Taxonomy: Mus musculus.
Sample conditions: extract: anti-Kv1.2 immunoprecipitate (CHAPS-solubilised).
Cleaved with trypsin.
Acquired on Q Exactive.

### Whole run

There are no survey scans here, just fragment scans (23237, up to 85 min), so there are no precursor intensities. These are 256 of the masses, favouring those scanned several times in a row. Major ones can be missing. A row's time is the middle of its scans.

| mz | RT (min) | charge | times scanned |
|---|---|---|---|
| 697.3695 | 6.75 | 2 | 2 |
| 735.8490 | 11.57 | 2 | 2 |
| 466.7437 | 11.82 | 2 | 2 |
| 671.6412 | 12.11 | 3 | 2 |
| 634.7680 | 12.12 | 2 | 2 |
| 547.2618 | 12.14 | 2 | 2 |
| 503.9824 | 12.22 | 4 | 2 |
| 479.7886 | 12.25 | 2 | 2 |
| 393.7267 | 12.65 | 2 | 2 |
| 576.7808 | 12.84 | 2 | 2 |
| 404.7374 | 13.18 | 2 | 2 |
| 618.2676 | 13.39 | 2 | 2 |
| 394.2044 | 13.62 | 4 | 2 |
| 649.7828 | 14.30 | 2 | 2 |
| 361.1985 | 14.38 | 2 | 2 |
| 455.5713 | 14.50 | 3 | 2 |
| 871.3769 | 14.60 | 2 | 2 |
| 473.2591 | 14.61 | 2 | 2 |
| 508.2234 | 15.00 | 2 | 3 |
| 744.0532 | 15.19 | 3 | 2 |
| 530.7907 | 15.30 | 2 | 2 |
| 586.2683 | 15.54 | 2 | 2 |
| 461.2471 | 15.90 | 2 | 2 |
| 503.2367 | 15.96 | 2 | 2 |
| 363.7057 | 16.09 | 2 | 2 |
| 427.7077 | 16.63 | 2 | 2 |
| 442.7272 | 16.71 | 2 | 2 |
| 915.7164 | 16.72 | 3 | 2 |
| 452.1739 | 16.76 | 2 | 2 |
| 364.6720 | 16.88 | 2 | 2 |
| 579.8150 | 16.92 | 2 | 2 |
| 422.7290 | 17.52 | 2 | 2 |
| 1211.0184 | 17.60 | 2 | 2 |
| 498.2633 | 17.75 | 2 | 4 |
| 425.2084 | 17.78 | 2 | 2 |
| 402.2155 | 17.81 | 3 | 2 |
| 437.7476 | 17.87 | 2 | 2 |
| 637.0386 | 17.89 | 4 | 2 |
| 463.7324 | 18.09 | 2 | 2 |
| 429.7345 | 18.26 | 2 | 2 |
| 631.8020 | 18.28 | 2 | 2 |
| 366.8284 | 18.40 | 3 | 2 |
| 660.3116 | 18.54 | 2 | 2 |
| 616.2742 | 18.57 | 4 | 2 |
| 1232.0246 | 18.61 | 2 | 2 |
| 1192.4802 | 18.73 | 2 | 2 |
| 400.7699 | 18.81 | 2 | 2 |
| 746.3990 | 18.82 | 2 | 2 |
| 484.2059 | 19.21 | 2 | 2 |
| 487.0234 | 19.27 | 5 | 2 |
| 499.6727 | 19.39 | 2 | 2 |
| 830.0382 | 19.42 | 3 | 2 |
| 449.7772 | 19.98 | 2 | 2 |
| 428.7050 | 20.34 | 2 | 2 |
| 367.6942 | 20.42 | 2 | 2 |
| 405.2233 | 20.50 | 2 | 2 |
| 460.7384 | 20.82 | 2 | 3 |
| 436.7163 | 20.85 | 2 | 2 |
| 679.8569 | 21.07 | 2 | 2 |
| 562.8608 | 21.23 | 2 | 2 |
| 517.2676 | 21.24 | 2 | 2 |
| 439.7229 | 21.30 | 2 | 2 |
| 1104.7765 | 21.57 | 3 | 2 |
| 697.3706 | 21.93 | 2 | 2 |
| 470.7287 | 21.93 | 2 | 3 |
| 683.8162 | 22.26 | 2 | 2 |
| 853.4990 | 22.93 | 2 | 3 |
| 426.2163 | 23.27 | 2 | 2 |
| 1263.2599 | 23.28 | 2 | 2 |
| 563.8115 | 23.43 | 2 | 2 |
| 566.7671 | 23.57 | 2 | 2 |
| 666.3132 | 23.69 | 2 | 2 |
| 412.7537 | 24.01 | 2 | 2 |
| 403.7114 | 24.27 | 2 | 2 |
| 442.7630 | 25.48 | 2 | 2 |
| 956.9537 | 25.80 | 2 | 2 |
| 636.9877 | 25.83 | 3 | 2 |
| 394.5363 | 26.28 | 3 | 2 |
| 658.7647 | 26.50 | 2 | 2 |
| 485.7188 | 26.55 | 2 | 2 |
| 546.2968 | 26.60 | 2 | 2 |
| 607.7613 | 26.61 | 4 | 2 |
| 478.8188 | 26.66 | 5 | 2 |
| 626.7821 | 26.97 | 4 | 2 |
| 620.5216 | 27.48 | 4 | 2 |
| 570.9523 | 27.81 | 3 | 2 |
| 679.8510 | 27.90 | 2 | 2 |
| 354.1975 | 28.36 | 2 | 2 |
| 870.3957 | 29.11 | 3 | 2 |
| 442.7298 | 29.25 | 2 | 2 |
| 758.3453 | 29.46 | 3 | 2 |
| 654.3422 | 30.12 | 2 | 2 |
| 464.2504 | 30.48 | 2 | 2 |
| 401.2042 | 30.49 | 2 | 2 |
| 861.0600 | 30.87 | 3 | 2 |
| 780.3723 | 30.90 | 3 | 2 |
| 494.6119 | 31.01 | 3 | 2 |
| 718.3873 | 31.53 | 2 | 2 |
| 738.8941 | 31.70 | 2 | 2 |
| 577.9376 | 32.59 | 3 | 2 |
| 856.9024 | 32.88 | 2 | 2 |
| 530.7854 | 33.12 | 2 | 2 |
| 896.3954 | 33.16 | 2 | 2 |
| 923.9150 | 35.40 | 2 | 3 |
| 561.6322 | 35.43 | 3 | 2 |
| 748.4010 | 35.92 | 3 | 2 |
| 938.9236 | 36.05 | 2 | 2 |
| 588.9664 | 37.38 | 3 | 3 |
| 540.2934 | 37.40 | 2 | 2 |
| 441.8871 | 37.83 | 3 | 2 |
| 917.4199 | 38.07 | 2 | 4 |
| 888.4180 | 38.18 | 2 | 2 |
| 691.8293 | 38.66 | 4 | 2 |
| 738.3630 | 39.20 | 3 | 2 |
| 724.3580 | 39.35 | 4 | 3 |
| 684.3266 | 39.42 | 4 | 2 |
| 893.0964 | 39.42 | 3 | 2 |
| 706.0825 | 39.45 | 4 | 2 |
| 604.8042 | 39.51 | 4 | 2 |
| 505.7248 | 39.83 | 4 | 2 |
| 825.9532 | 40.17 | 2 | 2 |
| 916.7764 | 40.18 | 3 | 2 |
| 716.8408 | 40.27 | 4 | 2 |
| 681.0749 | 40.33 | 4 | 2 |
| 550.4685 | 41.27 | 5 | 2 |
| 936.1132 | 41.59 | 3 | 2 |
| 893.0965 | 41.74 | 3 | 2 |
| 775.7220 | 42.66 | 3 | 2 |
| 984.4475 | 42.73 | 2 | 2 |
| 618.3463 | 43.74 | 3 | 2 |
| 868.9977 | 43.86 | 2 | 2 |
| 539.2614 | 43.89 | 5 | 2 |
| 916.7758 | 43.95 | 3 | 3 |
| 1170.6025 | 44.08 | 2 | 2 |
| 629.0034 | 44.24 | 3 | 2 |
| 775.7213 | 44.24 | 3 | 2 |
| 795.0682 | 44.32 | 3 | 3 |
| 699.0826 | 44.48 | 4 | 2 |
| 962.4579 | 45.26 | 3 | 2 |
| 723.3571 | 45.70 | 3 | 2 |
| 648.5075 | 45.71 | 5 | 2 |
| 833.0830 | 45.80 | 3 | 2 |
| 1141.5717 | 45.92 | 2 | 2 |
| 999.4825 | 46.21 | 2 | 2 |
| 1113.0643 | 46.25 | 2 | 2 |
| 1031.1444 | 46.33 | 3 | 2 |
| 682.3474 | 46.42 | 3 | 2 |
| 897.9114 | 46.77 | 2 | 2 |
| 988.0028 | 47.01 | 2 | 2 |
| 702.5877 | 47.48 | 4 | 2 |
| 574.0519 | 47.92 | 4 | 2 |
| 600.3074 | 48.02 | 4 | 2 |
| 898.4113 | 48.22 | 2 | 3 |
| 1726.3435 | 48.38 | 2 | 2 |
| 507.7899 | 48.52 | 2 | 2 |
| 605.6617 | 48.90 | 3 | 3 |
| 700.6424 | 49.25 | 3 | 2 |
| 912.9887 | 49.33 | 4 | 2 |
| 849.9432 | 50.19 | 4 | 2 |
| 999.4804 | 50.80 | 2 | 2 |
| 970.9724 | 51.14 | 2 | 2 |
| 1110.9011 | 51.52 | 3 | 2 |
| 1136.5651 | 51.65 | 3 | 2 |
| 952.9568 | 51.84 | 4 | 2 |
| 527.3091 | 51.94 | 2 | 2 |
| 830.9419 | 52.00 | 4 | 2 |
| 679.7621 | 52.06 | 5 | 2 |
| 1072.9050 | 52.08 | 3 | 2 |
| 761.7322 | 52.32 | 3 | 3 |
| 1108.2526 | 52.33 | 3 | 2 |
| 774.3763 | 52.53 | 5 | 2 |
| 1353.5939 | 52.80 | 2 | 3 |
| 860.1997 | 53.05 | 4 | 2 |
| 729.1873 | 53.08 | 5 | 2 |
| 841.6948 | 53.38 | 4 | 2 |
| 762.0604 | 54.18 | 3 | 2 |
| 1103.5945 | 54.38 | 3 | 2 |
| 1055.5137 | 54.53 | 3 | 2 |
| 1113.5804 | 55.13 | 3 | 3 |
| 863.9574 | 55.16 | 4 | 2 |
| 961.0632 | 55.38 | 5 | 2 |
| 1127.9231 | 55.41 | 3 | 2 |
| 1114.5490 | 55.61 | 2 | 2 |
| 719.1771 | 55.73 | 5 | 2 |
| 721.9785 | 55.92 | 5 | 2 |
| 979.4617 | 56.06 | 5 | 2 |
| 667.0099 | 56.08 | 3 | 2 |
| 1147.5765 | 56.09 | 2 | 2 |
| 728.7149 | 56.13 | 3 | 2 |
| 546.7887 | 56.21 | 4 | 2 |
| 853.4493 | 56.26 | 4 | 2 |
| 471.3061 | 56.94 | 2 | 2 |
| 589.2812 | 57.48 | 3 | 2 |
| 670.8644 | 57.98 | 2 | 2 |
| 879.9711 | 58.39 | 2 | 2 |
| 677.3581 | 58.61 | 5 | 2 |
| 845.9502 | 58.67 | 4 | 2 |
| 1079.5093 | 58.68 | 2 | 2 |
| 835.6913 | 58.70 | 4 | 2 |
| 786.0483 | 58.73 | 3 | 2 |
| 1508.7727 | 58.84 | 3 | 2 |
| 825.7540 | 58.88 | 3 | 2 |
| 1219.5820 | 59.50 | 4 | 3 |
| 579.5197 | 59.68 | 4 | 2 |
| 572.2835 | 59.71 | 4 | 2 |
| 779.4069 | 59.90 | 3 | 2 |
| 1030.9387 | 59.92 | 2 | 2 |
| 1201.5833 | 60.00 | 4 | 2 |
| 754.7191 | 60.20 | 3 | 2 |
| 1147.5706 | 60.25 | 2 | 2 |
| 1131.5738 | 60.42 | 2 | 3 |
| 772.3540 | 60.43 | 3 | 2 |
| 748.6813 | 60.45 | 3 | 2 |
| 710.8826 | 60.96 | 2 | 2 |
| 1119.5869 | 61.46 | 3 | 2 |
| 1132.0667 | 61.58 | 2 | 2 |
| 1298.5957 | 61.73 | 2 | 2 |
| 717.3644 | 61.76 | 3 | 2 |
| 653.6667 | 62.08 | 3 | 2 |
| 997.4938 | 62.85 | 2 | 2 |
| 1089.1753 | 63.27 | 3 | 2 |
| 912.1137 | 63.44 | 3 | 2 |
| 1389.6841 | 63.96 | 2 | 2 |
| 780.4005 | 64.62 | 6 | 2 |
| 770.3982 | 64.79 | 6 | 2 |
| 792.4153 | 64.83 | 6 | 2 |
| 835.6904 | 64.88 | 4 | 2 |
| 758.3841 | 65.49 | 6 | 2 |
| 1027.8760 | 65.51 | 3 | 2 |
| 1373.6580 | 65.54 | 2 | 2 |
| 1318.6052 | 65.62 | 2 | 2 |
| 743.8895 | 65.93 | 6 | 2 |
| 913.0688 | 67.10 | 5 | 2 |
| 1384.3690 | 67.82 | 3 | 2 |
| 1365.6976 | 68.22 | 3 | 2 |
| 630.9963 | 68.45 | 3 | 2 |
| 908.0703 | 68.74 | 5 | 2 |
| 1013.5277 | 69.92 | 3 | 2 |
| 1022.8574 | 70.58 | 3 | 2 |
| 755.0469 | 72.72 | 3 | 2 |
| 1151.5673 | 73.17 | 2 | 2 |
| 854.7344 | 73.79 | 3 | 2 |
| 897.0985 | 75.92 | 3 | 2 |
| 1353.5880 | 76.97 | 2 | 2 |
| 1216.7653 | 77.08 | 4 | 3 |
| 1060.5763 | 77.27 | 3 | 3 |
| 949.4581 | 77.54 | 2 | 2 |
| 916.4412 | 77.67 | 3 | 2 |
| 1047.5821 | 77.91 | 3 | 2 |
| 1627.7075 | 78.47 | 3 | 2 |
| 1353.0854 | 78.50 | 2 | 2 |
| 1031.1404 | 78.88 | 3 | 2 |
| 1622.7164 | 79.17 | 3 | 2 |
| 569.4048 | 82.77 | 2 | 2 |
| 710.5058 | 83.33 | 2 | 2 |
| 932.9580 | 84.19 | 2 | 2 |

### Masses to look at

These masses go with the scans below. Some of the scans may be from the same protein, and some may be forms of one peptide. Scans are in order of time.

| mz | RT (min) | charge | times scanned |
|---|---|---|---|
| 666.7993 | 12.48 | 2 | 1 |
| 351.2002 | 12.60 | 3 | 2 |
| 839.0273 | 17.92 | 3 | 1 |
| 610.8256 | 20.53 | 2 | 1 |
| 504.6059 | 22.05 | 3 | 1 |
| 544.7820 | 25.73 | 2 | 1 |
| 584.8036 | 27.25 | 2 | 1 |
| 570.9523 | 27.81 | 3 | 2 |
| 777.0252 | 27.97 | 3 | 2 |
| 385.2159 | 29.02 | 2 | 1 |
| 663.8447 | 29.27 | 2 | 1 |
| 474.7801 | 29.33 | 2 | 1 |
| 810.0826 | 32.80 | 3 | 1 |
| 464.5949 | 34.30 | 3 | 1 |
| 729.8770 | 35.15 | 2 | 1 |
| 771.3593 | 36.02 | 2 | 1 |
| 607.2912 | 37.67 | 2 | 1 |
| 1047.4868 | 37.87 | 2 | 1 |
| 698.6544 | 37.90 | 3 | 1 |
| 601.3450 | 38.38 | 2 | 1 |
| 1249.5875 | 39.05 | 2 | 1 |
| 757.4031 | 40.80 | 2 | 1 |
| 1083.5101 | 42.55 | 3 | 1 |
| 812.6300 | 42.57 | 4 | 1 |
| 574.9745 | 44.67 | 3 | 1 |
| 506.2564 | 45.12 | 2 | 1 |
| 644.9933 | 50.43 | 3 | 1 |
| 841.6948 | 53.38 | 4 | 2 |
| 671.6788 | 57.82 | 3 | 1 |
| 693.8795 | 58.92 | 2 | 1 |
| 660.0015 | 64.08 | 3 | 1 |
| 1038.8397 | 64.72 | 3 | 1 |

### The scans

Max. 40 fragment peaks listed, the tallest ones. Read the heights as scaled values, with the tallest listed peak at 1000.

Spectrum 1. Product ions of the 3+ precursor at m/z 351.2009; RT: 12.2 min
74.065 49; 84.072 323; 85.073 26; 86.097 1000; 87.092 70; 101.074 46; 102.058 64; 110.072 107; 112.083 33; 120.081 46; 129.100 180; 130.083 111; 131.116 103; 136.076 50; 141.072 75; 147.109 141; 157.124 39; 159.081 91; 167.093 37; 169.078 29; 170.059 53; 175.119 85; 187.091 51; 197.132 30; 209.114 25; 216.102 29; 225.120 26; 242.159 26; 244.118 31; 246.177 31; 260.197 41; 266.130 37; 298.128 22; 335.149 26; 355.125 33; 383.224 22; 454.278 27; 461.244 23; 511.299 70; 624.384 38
Top hit: LQGEIAH(cam)VK [very weak]; (cam)-LQGEIAHVK [very weak]
Source protein: Keratin, type II cytoskeletal 2 epidermal (KRT2, P35908, Homo sapiens) (or a close relative), a common contaminant, if the peptide is right
Peak identities (best match):
y2: 246.177
y4: 511.299
y5: 624.384
y8-17^2: 461.244
b2-17: 225.120
immonium L/I: 86.097
immonium H: 110.072

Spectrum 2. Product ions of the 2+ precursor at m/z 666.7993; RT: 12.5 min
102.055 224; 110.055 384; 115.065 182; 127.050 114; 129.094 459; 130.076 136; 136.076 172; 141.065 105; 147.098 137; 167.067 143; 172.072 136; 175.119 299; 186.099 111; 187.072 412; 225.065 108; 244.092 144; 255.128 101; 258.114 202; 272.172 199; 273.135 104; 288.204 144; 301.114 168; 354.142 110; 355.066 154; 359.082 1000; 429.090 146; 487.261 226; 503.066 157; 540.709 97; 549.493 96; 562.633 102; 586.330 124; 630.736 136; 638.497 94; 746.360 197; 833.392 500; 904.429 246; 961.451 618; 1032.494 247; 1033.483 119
Top hit: GGGEAGASC(cam)VQSPR [very strong]
Source protein: Potassium voltage-gated channel subfamily A member 5 (Kcna5, Q61762)
Peak identities:
y1: 175.119
y2: 272.172
y4: 487.261
y5: 586.330
y6: 746.360
y7: 833.392
y8: 904.429
y9: 961.451
y10: 1032.494
b3: 172.072
b4: 301.114
b5-18: 354.142
int. GGE: 244.092
immonium E: 102.055

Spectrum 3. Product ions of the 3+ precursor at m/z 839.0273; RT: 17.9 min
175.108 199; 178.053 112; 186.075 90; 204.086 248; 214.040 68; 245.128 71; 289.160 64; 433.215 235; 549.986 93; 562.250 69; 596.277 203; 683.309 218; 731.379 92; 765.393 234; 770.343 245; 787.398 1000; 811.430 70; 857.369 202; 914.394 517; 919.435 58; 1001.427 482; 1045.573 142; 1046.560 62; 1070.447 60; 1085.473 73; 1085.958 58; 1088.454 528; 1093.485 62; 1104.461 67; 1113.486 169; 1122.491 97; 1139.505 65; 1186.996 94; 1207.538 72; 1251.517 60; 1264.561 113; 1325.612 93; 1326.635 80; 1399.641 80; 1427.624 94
Top hit: AAFGGSGGR(me)GSSSGGGYSSGSSSYGSGGR [moderate]
Source protein: Keratin, type II cytoskeletal 2 epidermal (KRT2, P35908, Homo sapiens) (or a close relative), a common contaminant, if the peptide is right
Peak identities:
y3: 289.160
y5: 433.215
y6: 596.277
y7: 683.309
y8: 770.343
y9: 857.369
y10: 914.394
y11: 1001.427
y12: 1088.454
y13: 1251.517
y27^2: 1186.996
b11: 919.435
b13: 1093.485
b15: 1207.538
b16: 1264.561
b17: 1427.624
b25^2: 1070.447
y26-18^2: 1104.461

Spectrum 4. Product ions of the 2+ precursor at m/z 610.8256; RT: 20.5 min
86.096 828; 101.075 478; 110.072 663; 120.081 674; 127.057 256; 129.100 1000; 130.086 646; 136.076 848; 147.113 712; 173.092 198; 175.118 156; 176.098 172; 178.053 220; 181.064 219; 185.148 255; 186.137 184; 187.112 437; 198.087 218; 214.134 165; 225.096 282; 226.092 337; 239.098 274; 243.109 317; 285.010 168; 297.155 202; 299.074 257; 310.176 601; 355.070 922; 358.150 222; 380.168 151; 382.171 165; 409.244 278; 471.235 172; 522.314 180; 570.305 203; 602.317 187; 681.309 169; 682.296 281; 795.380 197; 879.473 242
Top hit: QNVGYHIVYK [very strong]
Source protein: Xylosyl- and glucuronyltransferase LARGE1 (Large1, Q9Z1M7)
Peak identities:
y1: 147.113
y2: 310.176
y3: 409.244
y7: 879.473
b2: 243.109
y1-17: 130.086
b2-18: 225.096
b4-17: 382.171
b6-18: 681.309
b6-17: 682.296
b7-17: 795.380
precursor-17^2: 602.317
int. GYH: 358.150
int. GYHI: 471.235
immonium L/I: 86.096
immonium H: 110.072
immonium Y: 136.076

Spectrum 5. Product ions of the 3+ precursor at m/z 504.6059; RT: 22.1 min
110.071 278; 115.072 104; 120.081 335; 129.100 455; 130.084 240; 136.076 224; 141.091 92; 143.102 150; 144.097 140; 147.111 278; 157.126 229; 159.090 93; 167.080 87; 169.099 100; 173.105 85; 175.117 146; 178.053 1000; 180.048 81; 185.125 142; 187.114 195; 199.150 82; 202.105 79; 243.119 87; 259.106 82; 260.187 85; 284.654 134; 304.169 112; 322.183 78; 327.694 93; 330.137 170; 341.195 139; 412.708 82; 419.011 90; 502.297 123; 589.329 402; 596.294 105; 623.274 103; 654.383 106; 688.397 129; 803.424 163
Top hit: GKHC(cam)ILDVSGNAIK [strong]
Source protein: Disks large homolog 1 (Dlg1, Q811D0) (or a close relative)
Peak identities:
y1: 147.111
y5: 502.297
y6: 589.329
y7: 688.397
y8: 803.424
b5: 596.294
b7^2: 412.708
y1-18: 129.100
y1-17: 130.084
b2-17: 169.099
int. SGNA: 330.137
immonium H: 110.071

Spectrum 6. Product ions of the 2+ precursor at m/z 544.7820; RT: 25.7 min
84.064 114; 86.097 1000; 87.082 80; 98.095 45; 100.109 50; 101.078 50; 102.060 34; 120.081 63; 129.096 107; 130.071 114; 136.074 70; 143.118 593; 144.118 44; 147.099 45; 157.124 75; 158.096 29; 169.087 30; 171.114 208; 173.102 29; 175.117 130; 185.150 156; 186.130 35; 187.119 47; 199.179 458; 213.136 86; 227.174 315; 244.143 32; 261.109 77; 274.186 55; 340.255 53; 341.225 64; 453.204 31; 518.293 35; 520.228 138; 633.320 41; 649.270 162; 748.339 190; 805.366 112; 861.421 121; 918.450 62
Top hit: AVLGDDEITR [very strong]
Source protein: Disks large homolog 1 (Dlg1, Q811D0)
Peak identities:
y1: 175.117
y4: 518.293
y5: 633.320
y6: 748.339
y7: 805.366
y8: 918.450
b2: 171.114
b4: 341.225
a2: 143.118
immonium L/I: 86.097

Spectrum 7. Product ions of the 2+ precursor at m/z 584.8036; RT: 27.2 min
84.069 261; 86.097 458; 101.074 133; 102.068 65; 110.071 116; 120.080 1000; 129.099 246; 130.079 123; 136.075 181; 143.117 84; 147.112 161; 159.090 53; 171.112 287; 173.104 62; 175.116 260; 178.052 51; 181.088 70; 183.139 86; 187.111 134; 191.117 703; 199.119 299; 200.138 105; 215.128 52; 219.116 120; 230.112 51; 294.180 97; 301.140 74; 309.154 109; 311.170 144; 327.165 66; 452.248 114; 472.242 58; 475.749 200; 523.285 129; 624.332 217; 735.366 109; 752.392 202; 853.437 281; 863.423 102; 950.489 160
Top hit: AFPTQTAGTFK [very strong]
Source protein: BAR/IMD domain-containing adapter protein 2 (Baiap2, Q8BKX1)
Peak identities:
y1: 147.112
y2: 294.180
y4: 452.248
y5: 523.285
y6: 624.332
y7: 752.392
y8: 853.437
y9: 950.489
y9^2: 475.749
y7-17: 735.366
a2: 191.117
int. TQ: 230.112
int. PTQ-18: 309.154
int. PTQ: 327.165
immonium F: 120.080

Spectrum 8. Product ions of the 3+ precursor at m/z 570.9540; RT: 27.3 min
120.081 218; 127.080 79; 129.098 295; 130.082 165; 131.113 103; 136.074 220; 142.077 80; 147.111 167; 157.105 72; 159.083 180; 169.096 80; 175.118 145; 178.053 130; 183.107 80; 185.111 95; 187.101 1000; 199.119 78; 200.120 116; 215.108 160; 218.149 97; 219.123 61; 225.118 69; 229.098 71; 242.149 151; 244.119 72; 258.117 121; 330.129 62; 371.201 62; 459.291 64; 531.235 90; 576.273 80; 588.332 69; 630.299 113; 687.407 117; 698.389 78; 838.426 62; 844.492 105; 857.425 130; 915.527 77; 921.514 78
Top hit: DVDSAYMNKVELQAK [weak]; DVDAAYM(ox)NKVELQAK [very weak]
Peak identities (best match):
y1: 147.111
y2: 218.149
y4: 459.291
y5: 588.332
y6: 687.407
b3: 330.129
immonium Y: 136.074

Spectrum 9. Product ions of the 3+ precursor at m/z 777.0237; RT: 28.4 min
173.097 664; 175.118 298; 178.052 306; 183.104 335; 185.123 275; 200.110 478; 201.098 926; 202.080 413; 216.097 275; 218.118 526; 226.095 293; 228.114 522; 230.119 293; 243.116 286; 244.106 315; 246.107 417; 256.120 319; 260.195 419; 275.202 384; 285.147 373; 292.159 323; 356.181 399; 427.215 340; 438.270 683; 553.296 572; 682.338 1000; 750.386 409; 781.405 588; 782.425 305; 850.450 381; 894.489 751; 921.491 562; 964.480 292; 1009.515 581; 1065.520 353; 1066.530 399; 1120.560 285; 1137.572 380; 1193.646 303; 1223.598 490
Top hit: (cam)-TSQNSELNNM(ox)QDLVEDYKK [weak]; TSQNSE(cam)LNNM(ox)QDLVEDYKK [very weak]
Source protein: Keratin, type II cytoskeletal 2 epidermal (KRT2, P35908, Homo sapiens) (or a close relative), a common contaminant, if the peptide is right
Peak identities (best match):
y3: 438.270
y4: 553.296
y5: 682.338
y6: 781.405
y7: 894.489
y8: 1009.515
y9: 1137.572
b2: 246.107

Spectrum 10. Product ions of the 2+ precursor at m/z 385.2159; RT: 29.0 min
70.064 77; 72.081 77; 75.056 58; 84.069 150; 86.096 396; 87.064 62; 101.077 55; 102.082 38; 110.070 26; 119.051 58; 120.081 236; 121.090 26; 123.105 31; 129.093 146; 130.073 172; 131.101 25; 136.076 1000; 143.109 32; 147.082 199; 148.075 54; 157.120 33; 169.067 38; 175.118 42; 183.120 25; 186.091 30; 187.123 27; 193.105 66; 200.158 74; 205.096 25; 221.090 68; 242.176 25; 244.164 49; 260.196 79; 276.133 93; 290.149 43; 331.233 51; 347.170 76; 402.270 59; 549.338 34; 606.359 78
Top hit: YGFAALK [very strong]
Source protein: Xylosyl- and glucuronyltransferase LARGE1 (Large1, Q9Z1M7)
Peak identities:
y2: 260.196
y3: 331.233
y4: 402.270
y5: 549.338
y6: 606.359
b2: 221.090
int. GF: 205.096
int. GFA: 276.133
int. FAA: 290.149
int. GFAA: 347.170
immonium L/I: 86.096
immonium F: 120.081
immonium Y: 136.076

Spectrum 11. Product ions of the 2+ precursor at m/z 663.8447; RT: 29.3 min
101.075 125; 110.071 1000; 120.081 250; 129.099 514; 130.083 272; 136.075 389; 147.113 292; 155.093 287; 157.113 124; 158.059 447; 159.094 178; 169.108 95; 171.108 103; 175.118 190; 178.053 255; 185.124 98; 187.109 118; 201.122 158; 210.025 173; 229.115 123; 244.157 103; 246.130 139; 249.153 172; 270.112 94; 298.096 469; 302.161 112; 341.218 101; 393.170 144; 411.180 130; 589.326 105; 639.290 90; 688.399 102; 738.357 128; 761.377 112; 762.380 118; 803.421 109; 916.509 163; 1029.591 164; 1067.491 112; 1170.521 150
Relative to scan 5, the neutral mass is about 185.12 Da lighter. Recurring here: scan 5's y1, y6, y7 and y8. Moved by the same mass: scan 5's b5 to 411.180 (b3 here).
Top hit: HC(cam)ILDVSGNAIK [very strong]
Source protein: Disks large homolog 1 (Dlg1, Q811D0) (or a close relative)
Peak identities:
y1: 147.113
y6: 589.326
y7: 688.399
y8: 803.421
y9: 916.509
y10: 1029.591
b2: 298.096
b3: 411.180
b5: 639.290
b6: 738.357
b10: 1067.491
b3-18: 393.170
immonium H: 110.071

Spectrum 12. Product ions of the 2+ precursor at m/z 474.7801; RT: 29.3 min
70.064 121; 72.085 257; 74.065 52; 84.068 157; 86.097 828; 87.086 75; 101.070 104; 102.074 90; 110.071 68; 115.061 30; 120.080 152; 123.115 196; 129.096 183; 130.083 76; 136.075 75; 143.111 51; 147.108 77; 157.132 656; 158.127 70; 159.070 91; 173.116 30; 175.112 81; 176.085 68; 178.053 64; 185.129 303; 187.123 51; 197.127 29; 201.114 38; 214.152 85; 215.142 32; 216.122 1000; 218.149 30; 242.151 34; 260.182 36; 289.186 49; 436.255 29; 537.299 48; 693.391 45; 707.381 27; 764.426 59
Top hit: ALAGVTFAAK [very strong]
Source protein: BAR/IMD domain-containing adapter protein 2 (Baiap2, Q8BKX1)
Peak identities:
y2: 218.149
y3: 289.186
y4: 436.255
y5: 537.299
y7: 693.391
y8: 764.426
b2: 185.129
a2: 157.132
int. LAG: 242.151
immonium L/I: 86.097
immonium F: 120.080

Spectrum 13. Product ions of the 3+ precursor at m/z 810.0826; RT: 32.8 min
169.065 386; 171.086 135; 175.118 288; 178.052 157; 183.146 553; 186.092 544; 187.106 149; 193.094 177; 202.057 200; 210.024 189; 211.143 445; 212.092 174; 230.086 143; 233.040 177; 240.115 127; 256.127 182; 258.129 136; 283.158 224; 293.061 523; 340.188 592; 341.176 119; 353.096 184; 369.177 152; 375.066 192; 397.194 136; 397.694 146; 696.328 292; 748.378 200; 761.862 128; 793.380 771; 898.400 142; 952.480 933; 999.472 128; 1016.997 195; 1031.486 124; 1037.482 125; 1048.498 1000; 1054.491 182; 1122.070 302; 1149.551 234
Top hit: GQPLEPK(cam)VYTMGPPREELSSR [very weak]
Peak identities:
y1: 175.118
y13^2: 761.862
y16^2: 952.480
y17^2: 1016.997
y19^2: 1122.070
y19^3: 748.378

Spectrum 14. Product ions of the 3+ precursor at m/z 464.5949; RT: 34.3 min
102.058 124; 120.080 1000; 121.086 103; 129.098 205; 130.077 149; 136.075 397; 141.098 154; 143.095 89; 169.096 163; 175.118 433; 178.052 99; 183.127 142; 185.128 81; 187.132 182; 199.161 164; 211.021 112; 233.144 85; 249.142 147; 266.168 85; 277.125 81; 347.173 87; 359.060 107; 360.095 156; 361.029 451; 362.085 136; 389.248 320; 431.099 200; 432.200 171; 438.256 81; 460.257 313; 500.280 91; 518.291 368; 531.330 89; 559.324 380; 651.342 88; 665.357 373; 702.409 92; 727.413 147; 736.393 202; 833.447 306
Top hit: KAM(ox)IVPAFETLR [very strong]
Source protein: Xylosyl- and glucuronyltransferase LARGE1 (Large1, Q9Z1M7)
Peak identities:
y1: 175.118
y3: 389.248
y4: 518.291
y5: 665.357
y6: 736.393
y7: 833.447
b3: 347.173
b4: 460.257
b5: 559.324
b7: 727.413
y4-18: 500.280
a5: 531.330
int. PA: 169.096
immonium F: 120.080
immonium F isotope: 121.086

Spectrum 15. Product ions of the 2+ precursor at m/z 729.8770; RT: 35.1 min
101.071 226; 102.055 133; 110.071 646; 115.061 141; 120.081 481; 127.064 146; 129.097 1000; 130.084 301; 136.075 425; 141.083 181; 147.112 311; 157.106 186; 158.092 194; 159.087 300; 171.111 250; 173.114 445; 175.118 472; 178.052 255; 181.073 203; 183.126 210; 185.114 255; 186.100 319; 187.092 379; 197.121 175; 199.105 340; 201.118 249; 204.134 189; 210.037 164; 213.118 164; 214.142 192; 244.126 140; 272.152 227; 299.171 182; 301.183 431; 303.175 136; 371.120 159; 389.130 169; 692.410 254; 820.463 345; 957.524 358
Top hit: DADSIHQYLLQR [very strong]
Source protein: Puromycin-sensitive aminopeptidase (Npepps, Q11011)
Peak identities:
y1: 175.118
y2: 303.175
y5: 692.410
y6: 820.463
y7: 957.524
b4: 389.130
y1-18: 157.106
y1-17: 158.092
b4-18: 371.120
immonium Q: 101.071
immonium H: 110.071
immonium Y: 136.075

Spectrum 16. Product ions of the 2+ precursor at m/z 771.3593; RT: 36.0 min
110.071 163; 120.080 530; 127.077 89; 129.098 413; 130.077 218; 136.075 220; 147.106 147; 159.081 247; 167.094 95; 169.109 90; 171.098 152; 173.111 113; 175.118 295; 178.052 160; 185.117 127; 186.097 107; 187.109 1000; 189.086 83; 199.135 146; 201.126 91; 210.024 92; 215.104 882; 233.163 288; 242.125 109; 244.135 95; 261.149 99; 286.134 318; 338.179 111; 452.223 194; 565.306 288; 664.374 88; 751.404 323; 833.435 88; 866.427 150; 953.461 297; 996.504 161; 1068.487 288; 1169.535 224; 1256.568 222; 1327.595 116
Top hit: DVASTDSDSVLNYR [very strong]
Source protein: Bridge-like lipid transfer protein family member 3B (Bltp3b, A2RSJ4)
Peak identities:
y1: 175.118
y2: 338.179
y3: 452.223
y4: 565.306
y5: 664.374
y6: 751.404
y7: 866.427
y8: 953.461
y9: 1068.487
y10: 1169.535
y11: 1256.568
y12: 1327.595
b2: 215.104
b3: 286.134
a2: 187.109
int. ST: 189.086
immonium Y: 136.075

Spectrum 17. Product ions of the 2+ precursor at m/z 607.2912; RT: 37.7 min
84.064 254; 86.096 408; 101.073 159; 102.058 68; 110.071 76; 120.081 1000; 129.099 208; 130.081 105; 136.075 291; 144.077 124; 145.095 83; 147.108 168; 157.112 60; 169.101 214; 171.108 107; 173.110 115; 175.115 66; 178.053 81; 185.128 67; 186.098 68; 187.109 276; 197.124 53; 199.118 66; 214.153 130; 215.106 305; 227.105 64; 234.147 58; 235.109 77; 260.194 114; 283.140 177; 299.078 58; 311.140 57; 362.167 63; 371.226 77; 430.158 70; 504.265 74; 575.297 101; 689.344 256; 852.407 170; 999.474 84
Top hit: VDFYNADELK [very strong]
Source protein: Xylosyl- and glucuronyltransferase LARGE1 (Large1, Q9Z1M7)
Peak identities:
y2: 260.194
y4: 504.265
y5: 575.297
y6: 689.344
y7: 852.407
y8: 999.474
b2: 215.106
b3: 362.167
y3-18: 371.226
a2: 187.109
int. FY: 311.140
int. NADE: 430.158
immonium L/I: 86.096
immonium F: 120.081
immonium Y: 136.075

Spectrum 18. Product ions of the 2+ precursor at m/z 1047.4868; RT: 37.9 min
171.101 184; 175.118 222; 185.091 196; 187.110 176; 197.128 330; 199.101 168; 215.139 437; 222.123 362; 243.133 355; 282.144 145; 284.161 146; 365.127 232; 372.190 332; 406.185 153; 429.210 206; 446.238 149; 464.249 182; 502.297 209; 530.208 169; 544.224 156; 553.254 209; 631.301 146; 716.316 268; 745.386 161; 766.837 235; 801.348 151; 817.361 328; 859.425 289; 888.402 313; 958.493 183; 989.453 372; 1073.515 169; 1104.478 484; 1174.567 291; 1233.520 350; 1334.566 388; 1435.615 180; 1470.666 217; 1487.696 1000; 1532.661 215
Top hit: ELFGC(cam)PSETDVNNENLQK [strong]
Source protein: Xylosyl- and glucuronyltransferase LARGE1 (Large1, Q9Z1M7)
Peak identities:
y4: 502.297
y6: 745.386
y7: 859.425
y8: 958.493
y9: 1073.515
y10: 1174.567
y13: 1487.696
b2: 243.133
y13-17: 1470.666
b3-18: 372.190
b4-18: 429.210
a2: 215.139
int. FGC(cam): 365.127
int. PSETD: 530.208

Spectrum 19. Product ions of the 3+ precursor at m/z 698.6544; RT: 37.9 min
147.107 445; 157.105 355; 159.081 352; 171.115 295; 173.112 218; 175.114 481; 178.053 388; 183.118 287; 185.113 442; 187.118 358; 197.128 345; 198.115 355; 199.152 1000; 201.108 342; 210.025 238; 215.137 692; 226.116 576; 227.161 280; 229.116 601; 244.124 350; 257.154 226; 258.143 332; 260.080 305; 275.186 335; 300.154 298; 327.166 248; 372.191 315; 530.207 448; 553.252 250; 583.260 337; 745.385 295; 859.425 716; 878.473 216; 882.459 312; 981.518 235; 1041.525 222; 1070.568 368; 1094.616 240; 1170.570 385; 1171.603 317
Top hit: ELFGC(cam)PSETDVNNENLQK [weak]
Source protein: Xylosyl- and glucuronyltransferase LARGE1 (Large1, Q9Z1M7), if the peptide is right
Peak identities:
y6: 745.385
y7: 859.425
y2-17: 258.143
b3-18: 372.191
a2: 215.137

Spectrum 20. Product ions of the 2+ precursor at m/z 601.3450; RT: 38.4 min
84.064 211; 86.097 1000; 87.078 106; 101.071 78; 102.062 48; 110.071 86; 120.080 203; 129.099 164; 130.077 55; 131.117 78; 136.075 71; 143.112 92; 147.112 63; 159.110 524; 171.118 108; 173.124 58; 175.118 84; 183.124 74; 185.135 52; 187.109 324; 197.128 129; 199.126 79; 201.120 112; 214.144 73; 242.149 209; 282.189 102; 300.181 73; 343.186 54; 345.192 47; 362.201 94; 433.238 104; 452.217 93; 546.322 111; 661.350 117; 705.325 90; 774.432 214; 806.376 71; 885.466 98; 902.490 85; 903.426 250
Top hit: SVIQLDLANTK [very strong]
Source protein: Xylosyl- and glucuronyltransferase LARGE1 (Large1, Q9Z1M7)
Peak identities:
y1: 147.112
y3: 362.201
y4: 433.238
y5: 546.322
y6: 661.350
y7: 774.432
y8: 902.490
b2: 187.109
y8-17: 885.466
a2: 159.110
int. IQ: 242.149
immonium L/I: 86.097
immonium Q: 101.071

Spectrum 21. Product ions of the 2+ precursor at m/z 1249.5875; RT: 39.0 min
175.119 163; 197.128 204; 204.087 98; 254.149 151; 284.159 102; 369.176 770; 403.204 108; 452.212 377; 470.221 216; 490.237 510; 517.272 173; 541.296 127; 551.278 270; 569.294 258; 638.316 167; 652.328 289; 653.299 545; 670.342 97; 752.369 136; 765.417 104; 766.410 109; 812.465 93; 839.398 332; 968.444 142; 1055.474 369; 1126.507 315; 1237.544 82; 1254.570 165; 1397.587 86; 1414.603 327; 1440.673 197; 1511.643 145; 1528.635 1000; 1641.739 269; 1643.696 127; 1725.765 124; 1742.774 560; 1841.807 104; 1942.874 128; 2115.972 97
Top hit: SVPVGDTVTINC(cam)QASQ(deam)SVYSNNR with an M+1 precursor [strong]
Peak identities:
y1: 175.119
y3: 403.204
y4: 490.237
y5: 653.299
y6: 752.369
y7: 839.398
y8: 968.444
y9: 1055.474
y10: 1126.507
y11: 1254.570
y12: 1414.603
y13: 1528.635
y14: 1641.739
y15: 1742.774
y17: 1942.874
b3: 284.159
y11-17: 1237.544
y12-17: 1397.587
y15-17: 1725.765
b7-18: 638.316
int. VP: 197.128
int. PVG: 254.149
int. PVGD: 369.176
int. PVGDT: 470.221
int. PVGDTV: 569.294

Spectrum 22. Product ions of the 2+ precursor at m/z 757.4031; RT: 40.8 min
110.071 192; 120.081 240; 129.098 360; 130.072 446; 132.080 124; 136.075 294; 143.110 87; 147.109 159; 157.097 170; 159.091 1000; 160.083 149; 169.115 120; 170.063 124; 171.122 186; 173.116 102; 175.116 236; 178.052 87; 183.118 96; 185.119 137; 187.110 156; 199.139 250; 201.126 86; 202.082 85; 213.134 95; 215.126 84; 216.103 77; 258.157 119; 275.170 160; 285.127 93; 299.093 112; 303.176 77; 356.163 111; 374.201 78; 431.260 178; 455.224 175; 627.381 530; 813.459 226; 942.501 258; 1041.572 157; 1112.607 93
Top hit: SNVTAVH(cam)KANIM(ox)R [very weak]; SNVTAVHK(cam)ANIM(ox)R [very weak]
Source protein: Isocitrate dehydrogenase [NAD] subunit alpha, mitochondrial (Idh3a, Q9D6R2), if the peptide is right
Peak identities (best match):
y7: 942.501
y8: 1041.572
y9: 1112.607
b2: 202.082
y2-64: 258.157
b5-18: 455.224
immonium H: 110.071

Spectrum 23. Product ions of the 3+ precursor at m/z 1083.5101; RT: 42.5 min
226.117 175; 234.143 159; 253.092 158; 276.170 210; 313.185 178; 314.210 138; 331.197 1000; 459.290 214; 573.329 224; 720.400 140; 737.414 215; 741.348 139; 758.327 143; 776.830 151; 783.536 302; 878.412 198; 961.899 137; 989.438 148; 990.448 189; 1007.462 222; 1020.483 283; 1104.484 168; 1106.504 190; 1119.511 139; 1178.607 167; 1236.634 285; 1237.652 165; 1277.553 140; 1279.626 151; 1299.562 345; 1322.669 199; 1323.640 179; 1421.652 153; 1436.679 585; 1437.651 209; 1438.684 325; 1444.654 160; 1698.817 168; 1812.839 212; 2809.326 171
Top hit: KFTQC(cam)NVEEYHDFLNSGGGAC(cam)LFNKPSK with an M+1 precursor [moderate]; KFTQC(cam)NVEEYHDFLN(deam)SGGGAC(cam)LFNKPSK [very weak]
Source protein: Disintegrin and metalloproteinase domain-containing protein 22 (Adam22, Q9R1V6)
Peak identities (best match):
y2: 234.143
y3: 331.197
y4: 459.290
y5: 573.329
y6: 720.400
y11: 1178.607
y13: 1322.669
y14: 1436.679
b2: 276.170
b7: 878.412
b8: 1007.462
b10: 1299.562
y3-18: 313.185
b8-18: 989.438
b8-17: 990.448
int. HD: 253.092

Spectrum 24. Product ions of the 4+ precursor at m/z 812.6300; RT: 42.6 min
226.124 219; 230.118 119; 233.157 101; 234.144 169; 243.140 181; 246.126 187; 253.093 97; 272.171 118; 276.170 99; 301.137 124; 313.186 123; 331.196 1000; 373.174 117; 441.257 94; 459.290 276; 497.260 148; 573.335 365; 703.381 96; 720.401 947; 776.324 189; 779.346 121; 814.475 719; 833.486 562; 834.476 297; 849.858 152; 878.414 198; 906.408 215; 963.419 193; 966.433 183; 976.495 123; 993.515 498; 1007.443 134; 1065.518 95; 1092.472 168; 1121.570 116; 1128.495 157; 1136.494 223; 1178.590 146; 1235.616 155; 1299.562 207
Top hit: KFTQC(cam)NVEEYHDFLNSGGGAC(cam)LFNKPSK [very strong]
Source protein: Disintegrin and metalloproteinase domain-containing protein 22 (Adam22, Q9R1V6)
Peak identities:
y2: 234.144
y3: 331.196
y4: 459.290
y5: 573.335
y6: 720.401
y7: 833.486
y8: 993.515
y8^2: 497.260
y10: 1121.570
y11: 1178.590
y12: 1235.616
b2: 276.170
b6: 779.346
b7: 878.414
b9: 1136.494
b10: 1299.562
b12^2: 776.324
b13^2: 849.858
b14^2: 906.408
b15^2: 963.419
b19^2: 1092.472
y3-18: 313.186
y6-17: 703.381
y8-17: 976.495
int. HD: 253.093

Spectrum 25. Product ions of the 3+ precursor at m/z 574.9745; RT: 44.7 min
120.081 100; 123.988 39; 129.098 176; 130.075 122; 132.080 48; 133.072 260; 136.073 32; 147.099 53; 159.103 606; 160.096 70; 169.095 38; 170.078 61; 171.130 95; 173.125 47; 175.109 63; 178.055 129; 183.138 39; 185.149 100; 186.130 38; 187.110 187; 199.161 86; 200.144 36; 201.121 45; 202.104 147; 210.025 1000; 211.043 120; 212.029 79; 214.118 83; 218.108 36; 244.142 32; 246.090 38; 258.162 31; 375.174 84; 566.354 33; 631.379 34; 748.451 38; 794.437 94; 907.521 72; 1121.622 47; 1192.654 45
Top hit: SVVNMADVIYKDQLK [strong]
Source protein: Disintegrin and metalloproteinase domain-containing protein 22 (Adam22, Q9R1V6)
Peak identities:
y5: 631.379
y6: 794.437
y7: 907.521
y9: 1121.622
y10: 1192.654
b2: 187.110
b2-18: 169.095

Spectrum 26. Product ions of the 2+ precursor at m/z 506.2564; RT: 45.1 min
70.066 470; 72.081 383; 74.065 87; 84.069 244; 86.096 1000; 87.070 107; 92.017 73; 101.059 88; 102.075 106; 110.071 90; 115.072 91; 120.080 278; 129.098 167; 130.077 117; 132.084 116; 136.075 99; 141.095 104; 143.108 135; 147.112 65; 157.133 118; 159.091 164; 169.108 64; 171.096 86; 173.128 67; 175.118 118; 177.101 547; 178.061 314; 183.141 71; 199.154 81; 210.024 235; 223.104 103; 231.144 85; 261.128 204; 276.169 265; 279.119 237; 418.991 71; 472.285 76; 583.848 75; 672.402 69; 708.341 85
Top hit: (cam)-FVGFGWNK [very weak]
Source protein: Xylosyl- and glucuronyltransferase LARGE1 (Large1, Q9Z1M7) (or a close relative), if the peptide is right
Peak identities:
y1: 147.112
y6: 708.341
a1: 177.101
a2: 276.169
immonium V: 72.081
immonium F: 120.080
immonium W: 159.091

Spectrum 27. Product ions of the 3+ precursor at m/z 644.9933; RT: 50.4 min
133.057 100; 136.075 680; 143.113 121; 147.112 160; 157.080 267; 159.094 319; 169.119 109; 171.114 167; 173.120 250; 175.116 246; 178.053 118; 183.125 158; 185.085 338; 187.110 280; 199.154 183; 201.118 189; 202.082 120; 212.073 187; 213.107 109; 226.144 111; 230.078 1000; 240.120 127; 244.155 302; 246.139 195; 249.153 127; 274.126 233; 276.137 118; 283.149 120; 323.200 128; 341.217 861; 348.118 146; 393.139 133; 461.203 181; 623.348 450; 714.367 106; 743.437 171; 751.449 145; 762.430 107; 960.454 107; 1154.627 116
Top hit: ISFMNWFQQKPGQPPK [moderate]
Source protein: MRP5 (Ighv9-4, Q925S1), if the peptide is right
Peak identities:
y1: 147.112
y3: 341.217
y3^2: 171.114
y6: 623.348
y7: 751.449
y10: 1154.627
immonium W: 159.094

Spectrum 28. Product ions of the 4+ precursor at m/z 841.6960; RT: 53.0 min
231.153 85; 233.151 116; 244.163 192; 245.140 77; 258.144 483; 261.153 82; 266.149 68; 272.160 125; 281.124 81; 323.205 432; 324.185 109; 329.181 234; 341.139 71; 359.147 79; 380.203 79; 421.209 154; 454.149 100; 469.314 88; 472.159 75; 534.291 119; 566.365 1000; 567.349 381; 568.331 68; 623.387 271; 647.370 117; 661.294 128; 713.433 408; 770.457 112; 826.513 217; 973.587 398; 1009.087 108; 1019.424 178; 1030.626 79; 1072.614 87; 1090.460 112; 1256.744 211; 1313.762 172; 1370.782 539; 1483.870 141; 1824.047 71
Top hit: (cam)-TVAPSTC(cam)SKPTC(cam)PPPELLGGPSVFIFPPKPK [very weak]
Peak identities:
y2: 244.163
y4: 469.314
y5: 566.365
y6: 713.433
y7: 826.513
y8: 973.587
y11: 1256.744
y12: 1313.762
y13: 1370.782
y14: 1483.870
y19^2: 1009.087
b2: 258.144
b3: 329.181
int. PPK: 323.205
int. PPPE: 421.209
int. PPPEL: 534.291
int. PSTC(cam)SK: 661.294

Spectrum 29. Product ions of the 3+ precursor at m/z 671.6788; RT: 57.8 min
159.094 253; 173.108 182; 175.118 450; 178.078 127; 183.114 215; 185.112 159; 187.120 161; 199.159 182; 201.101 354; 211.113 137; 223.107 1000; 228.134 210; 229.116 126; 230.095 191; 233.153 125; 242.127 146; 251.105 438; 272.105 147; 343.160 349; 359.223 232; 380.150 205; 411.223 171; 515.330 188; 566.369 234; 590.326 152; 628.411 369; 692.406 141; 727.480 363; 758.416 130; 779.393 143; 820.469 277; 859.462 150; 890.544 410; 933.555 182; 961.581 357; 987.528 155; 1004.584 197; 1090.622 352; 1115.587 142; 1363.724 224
Top hit: LNDLEEALQQAKE(cam)DLAR [very weak]; LNDLEEALQQAKED(cam)LAR [very weak]; LNDLEEALQQAK(cam)EDLAR [very weak]
Source protein: Keratin, type II cytoskeletal 2 epidermal (KRT2, P35908, Homo sapiens) (or a close relative), a common contaminant, if the peptide is right
Peak identities (best match):
y1: 175.118
y7: 859.462
y8: 987.528
y9: 1115.587
y13^2: 779.393
b2: 228.134
b3: 343.160

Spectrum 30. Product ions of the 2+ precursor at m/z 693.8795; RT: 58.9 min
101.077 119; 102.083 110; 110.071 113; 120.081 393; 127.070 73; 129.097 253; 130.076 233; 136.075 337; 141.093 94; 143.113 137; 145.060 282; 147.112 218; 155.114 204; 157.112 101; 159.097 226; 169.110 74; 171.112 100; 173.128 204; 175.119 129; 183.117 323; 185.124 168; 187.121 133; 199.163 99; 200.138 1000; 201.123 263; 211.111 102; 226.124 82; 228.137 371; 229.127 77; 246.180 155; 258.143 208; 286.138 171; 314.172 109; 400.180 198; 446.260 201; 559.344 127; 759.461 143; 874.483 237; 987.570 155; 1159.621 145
Top hit: NLD(cam)LDSIIAEVK [strong]
Source protein: Keratin, type II cytoskeletal 2 epidermal (KRT2, P35908, Homo sapiens) (or a close relative), a common contaminant
Peak identities:
y1: 147.112
y2: 246.180
y4: 446.260
y5: 559.344
y7: 759.461
y8: 874.483
y9: 987.570
y10: 1159.621
b2: 228.137
b3: 400.180
b2-17: 211.111
a2: 200.138
int. IAE: 314.172

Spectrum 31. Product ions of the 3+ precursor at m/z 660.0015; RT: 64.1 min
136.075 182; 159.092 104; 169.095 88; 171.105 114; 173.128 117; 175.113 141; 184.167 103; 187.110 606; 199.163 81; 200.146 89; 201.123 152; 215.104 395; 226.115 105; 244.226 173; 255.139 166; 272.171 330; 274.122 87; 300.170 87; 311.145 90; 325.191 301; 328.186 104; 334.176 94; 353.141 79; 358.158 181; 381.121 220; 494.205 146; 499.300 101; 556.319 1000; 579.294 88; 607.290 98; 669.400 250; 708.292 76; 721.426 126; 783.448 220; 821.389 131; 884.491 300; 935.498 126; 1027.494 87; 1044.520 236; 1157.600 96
Top hit: DVLC(cam)GYLLC(cam)TNIGNIPR [very strong]
Source protein: Disintegrin and metalloproteinase domain-containing protein 22 (Adam22, Q9R1V6)
Peak identities:
y2: 272.171
y4: 499.300
y5: 556.319
y6: 669.400
y7: 783.448
y8: 884.491
y9: 1044.520
y10: 1157.600
b2: 215.104
b3: 328.186
b6: 708.292
b7: 821.389
y9-17: 1027.494
a2: 187.110
int. LC(cam): 274.122
int. GYL: 334.176
int. C(cam)GY: 381.121
int. LC(cam)GY: 494.205
immonium Y: 136.075

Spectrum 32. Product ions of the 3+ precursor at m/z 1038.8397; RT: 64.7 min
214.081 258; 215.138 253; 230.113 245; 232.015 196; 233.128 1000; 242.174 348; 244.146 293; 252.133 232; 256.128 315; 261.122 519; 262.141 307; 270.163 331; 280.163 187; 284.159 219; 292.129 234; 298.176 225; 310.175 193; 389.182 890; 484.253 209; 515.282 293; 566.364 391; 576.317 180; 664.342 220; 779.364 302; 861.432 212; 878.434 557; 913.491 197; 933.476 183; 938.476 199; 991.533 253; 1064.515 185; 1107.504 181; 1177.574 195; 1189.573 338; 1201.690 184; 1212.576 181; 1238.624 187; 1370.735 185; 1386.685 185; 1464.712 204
Top hit: none found

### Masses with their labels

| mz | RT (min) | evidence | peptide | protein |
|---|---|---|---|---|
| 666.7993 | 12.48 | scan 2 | GGGEAGASC(cam)VQSPR | Kcna5 |
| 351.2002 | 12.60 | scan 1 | LQGEIAH(cam)VK (only a guess) | KRT2 of Homo sapiens (or a close relative), a contaminant, if the peptide is right |
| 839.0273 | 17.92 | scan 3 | AAFGGSGGR(me)GSSSGGGYSSGSSSYGSGGR (uncertain) | KRT2 of Homo sapiens (or a close relative), a contaminant, if the peptide is right |
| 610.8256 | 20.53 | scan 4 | QNVGYHIVYK | Large1 |
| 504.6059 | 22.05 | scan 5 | GKHC(cam)ILDVSGNAIK | Dlg1 (or a close relative) |
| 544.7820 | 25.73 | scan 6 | AVLGDDEITR | Dlg1 |
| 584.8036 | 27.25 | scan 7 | AFPTQTAGTFK | Baiap2 |
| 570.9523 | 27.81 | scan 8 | DVDSAYMNKVELQAK (only a guess) | - |
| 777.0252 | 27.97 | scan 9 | (cam)-TSQNSELNNM(ox)QDLVEDYKK (uncertain) | KRT2 of Homo sapiens (or a close relative), a contaminant, if the peptide is right |
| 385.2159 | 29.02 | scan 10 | YGFAALK | Large1 |
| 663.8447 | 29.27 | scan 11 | HC(cam)ILDVSGNAIK | Dlg1 (or a close relative) |
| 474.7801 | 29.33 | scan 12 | ALAGVTFAAK | Baiap2 |
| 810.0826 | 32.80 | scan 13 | GQPLEPK(cam)VYTMGPPREELSSR (only a guess) | - |
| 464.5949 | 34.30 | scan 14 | KAM(ox)IVPAFETLR | Large1 |
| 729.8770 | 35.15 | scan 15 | DADSIHQYLLQR | Npepps |
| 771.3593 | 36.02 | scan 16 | DVASTDSDSVLNYR | Bltp3b |
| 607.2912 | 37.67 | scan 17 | VDFYNADELK | Large1 |
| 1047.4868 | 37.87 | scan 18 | ELFGC(cam)PSETDVNNENLQK | Large1 |
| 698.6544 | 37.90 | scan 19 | ELFGC(cam)PSETDVNNENLQK (uncertain) | Large1, if the peptide is right |
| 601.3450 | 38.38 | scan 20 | SVIQLDLANTK | Large1 |
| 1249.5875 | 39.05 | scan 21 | SVPVGDTVTINC(cam)QASQ(deam)SVYSNNR with an M+1 precursor | - |
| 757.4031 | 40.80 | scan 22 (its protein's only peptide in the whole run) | SNVTAVH(cam)KANIM(ox)R (only a guess) | Idh3a, if the peptide is right (rests on one peptide) |
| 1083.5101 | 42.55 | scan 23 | KFTQC(cam)NVEEYHDFLNSGGGAC(cam)LFNKPSK with an M+1 precursor (uncertain) | Adam22 |
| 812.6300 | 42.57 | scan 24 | KFTQC(cam)NVEEYHDFLNSGGGAC(cam)LFNKPSK | Adam22 |
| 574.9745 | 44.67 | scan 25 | SVVNMADVIYKDQLK | Adam22 |
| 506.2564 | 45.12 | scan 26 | (cam)-FVGFGWNK (only a guess) | Large1 (or a close relative), if the peptide is right |
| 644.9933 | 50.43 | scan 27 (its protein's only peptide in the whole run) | ISFMNWFQQKPGQPPK (uncertain) | Ighv9-4, if the peptide is right (rests on one peptide) |
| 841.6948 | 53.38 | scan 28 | (cam)-TVAPSTC(cam)SKPTC(cam)PPPELLGGPSVFIFPPKPK (only a guess) | - |
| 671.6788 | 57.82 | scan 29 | LNDLEEALQQAKE(cam)DLAR (only a guess) | KRT2 of Homo sapiens (or a close relative), a contaminant, if the peptide is right |
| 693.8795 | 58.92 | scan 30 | NLD(cam)LDSIIAEVK | KRT2 of Homo sapiens (or a close relative), a contaminant |
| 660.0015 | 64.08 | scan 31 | DVLC(cam)GYLLC(cam)TNIGNIPR | Adam22 |
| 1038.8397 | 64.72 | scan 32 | unlabelled | - |

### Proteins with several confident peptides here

- Scans 4, 10, 14, 17, 18 and 20: 6 peptides of Xylosyl- and glucuronyltransferase LARGE1 (Large1, Q9Z1M7). These scans cover residues 196-205, 415-432, 527-536, 579-601 and 742-748 of its 756 residues. Scans 19 and 26 may belong here too.
- Scans 5, 6 and 11: 3 peptides of Disks large homolog 1 (Dlg1, Q811D0). These scans cover residues 453-462 and 804-817 of its 905 residues. 2 of the peptides could also come from a close relative.
- Scans 7 and 12: 2 peptides of BAR/IMD domain-containing adapter protein 2 (Baiap2, Q8BKX1). These scans cover residues 41-50 and 478-488 of its 535 residues.
- Scans 23, 24, 25 and 31: 3 peptides of Disintegrin and metalloproteinase domain-containing protein 22 (Adam22, Q9R1V6). These scans cover residues 266-280, 411-438 and 595-611 of its 904 residues.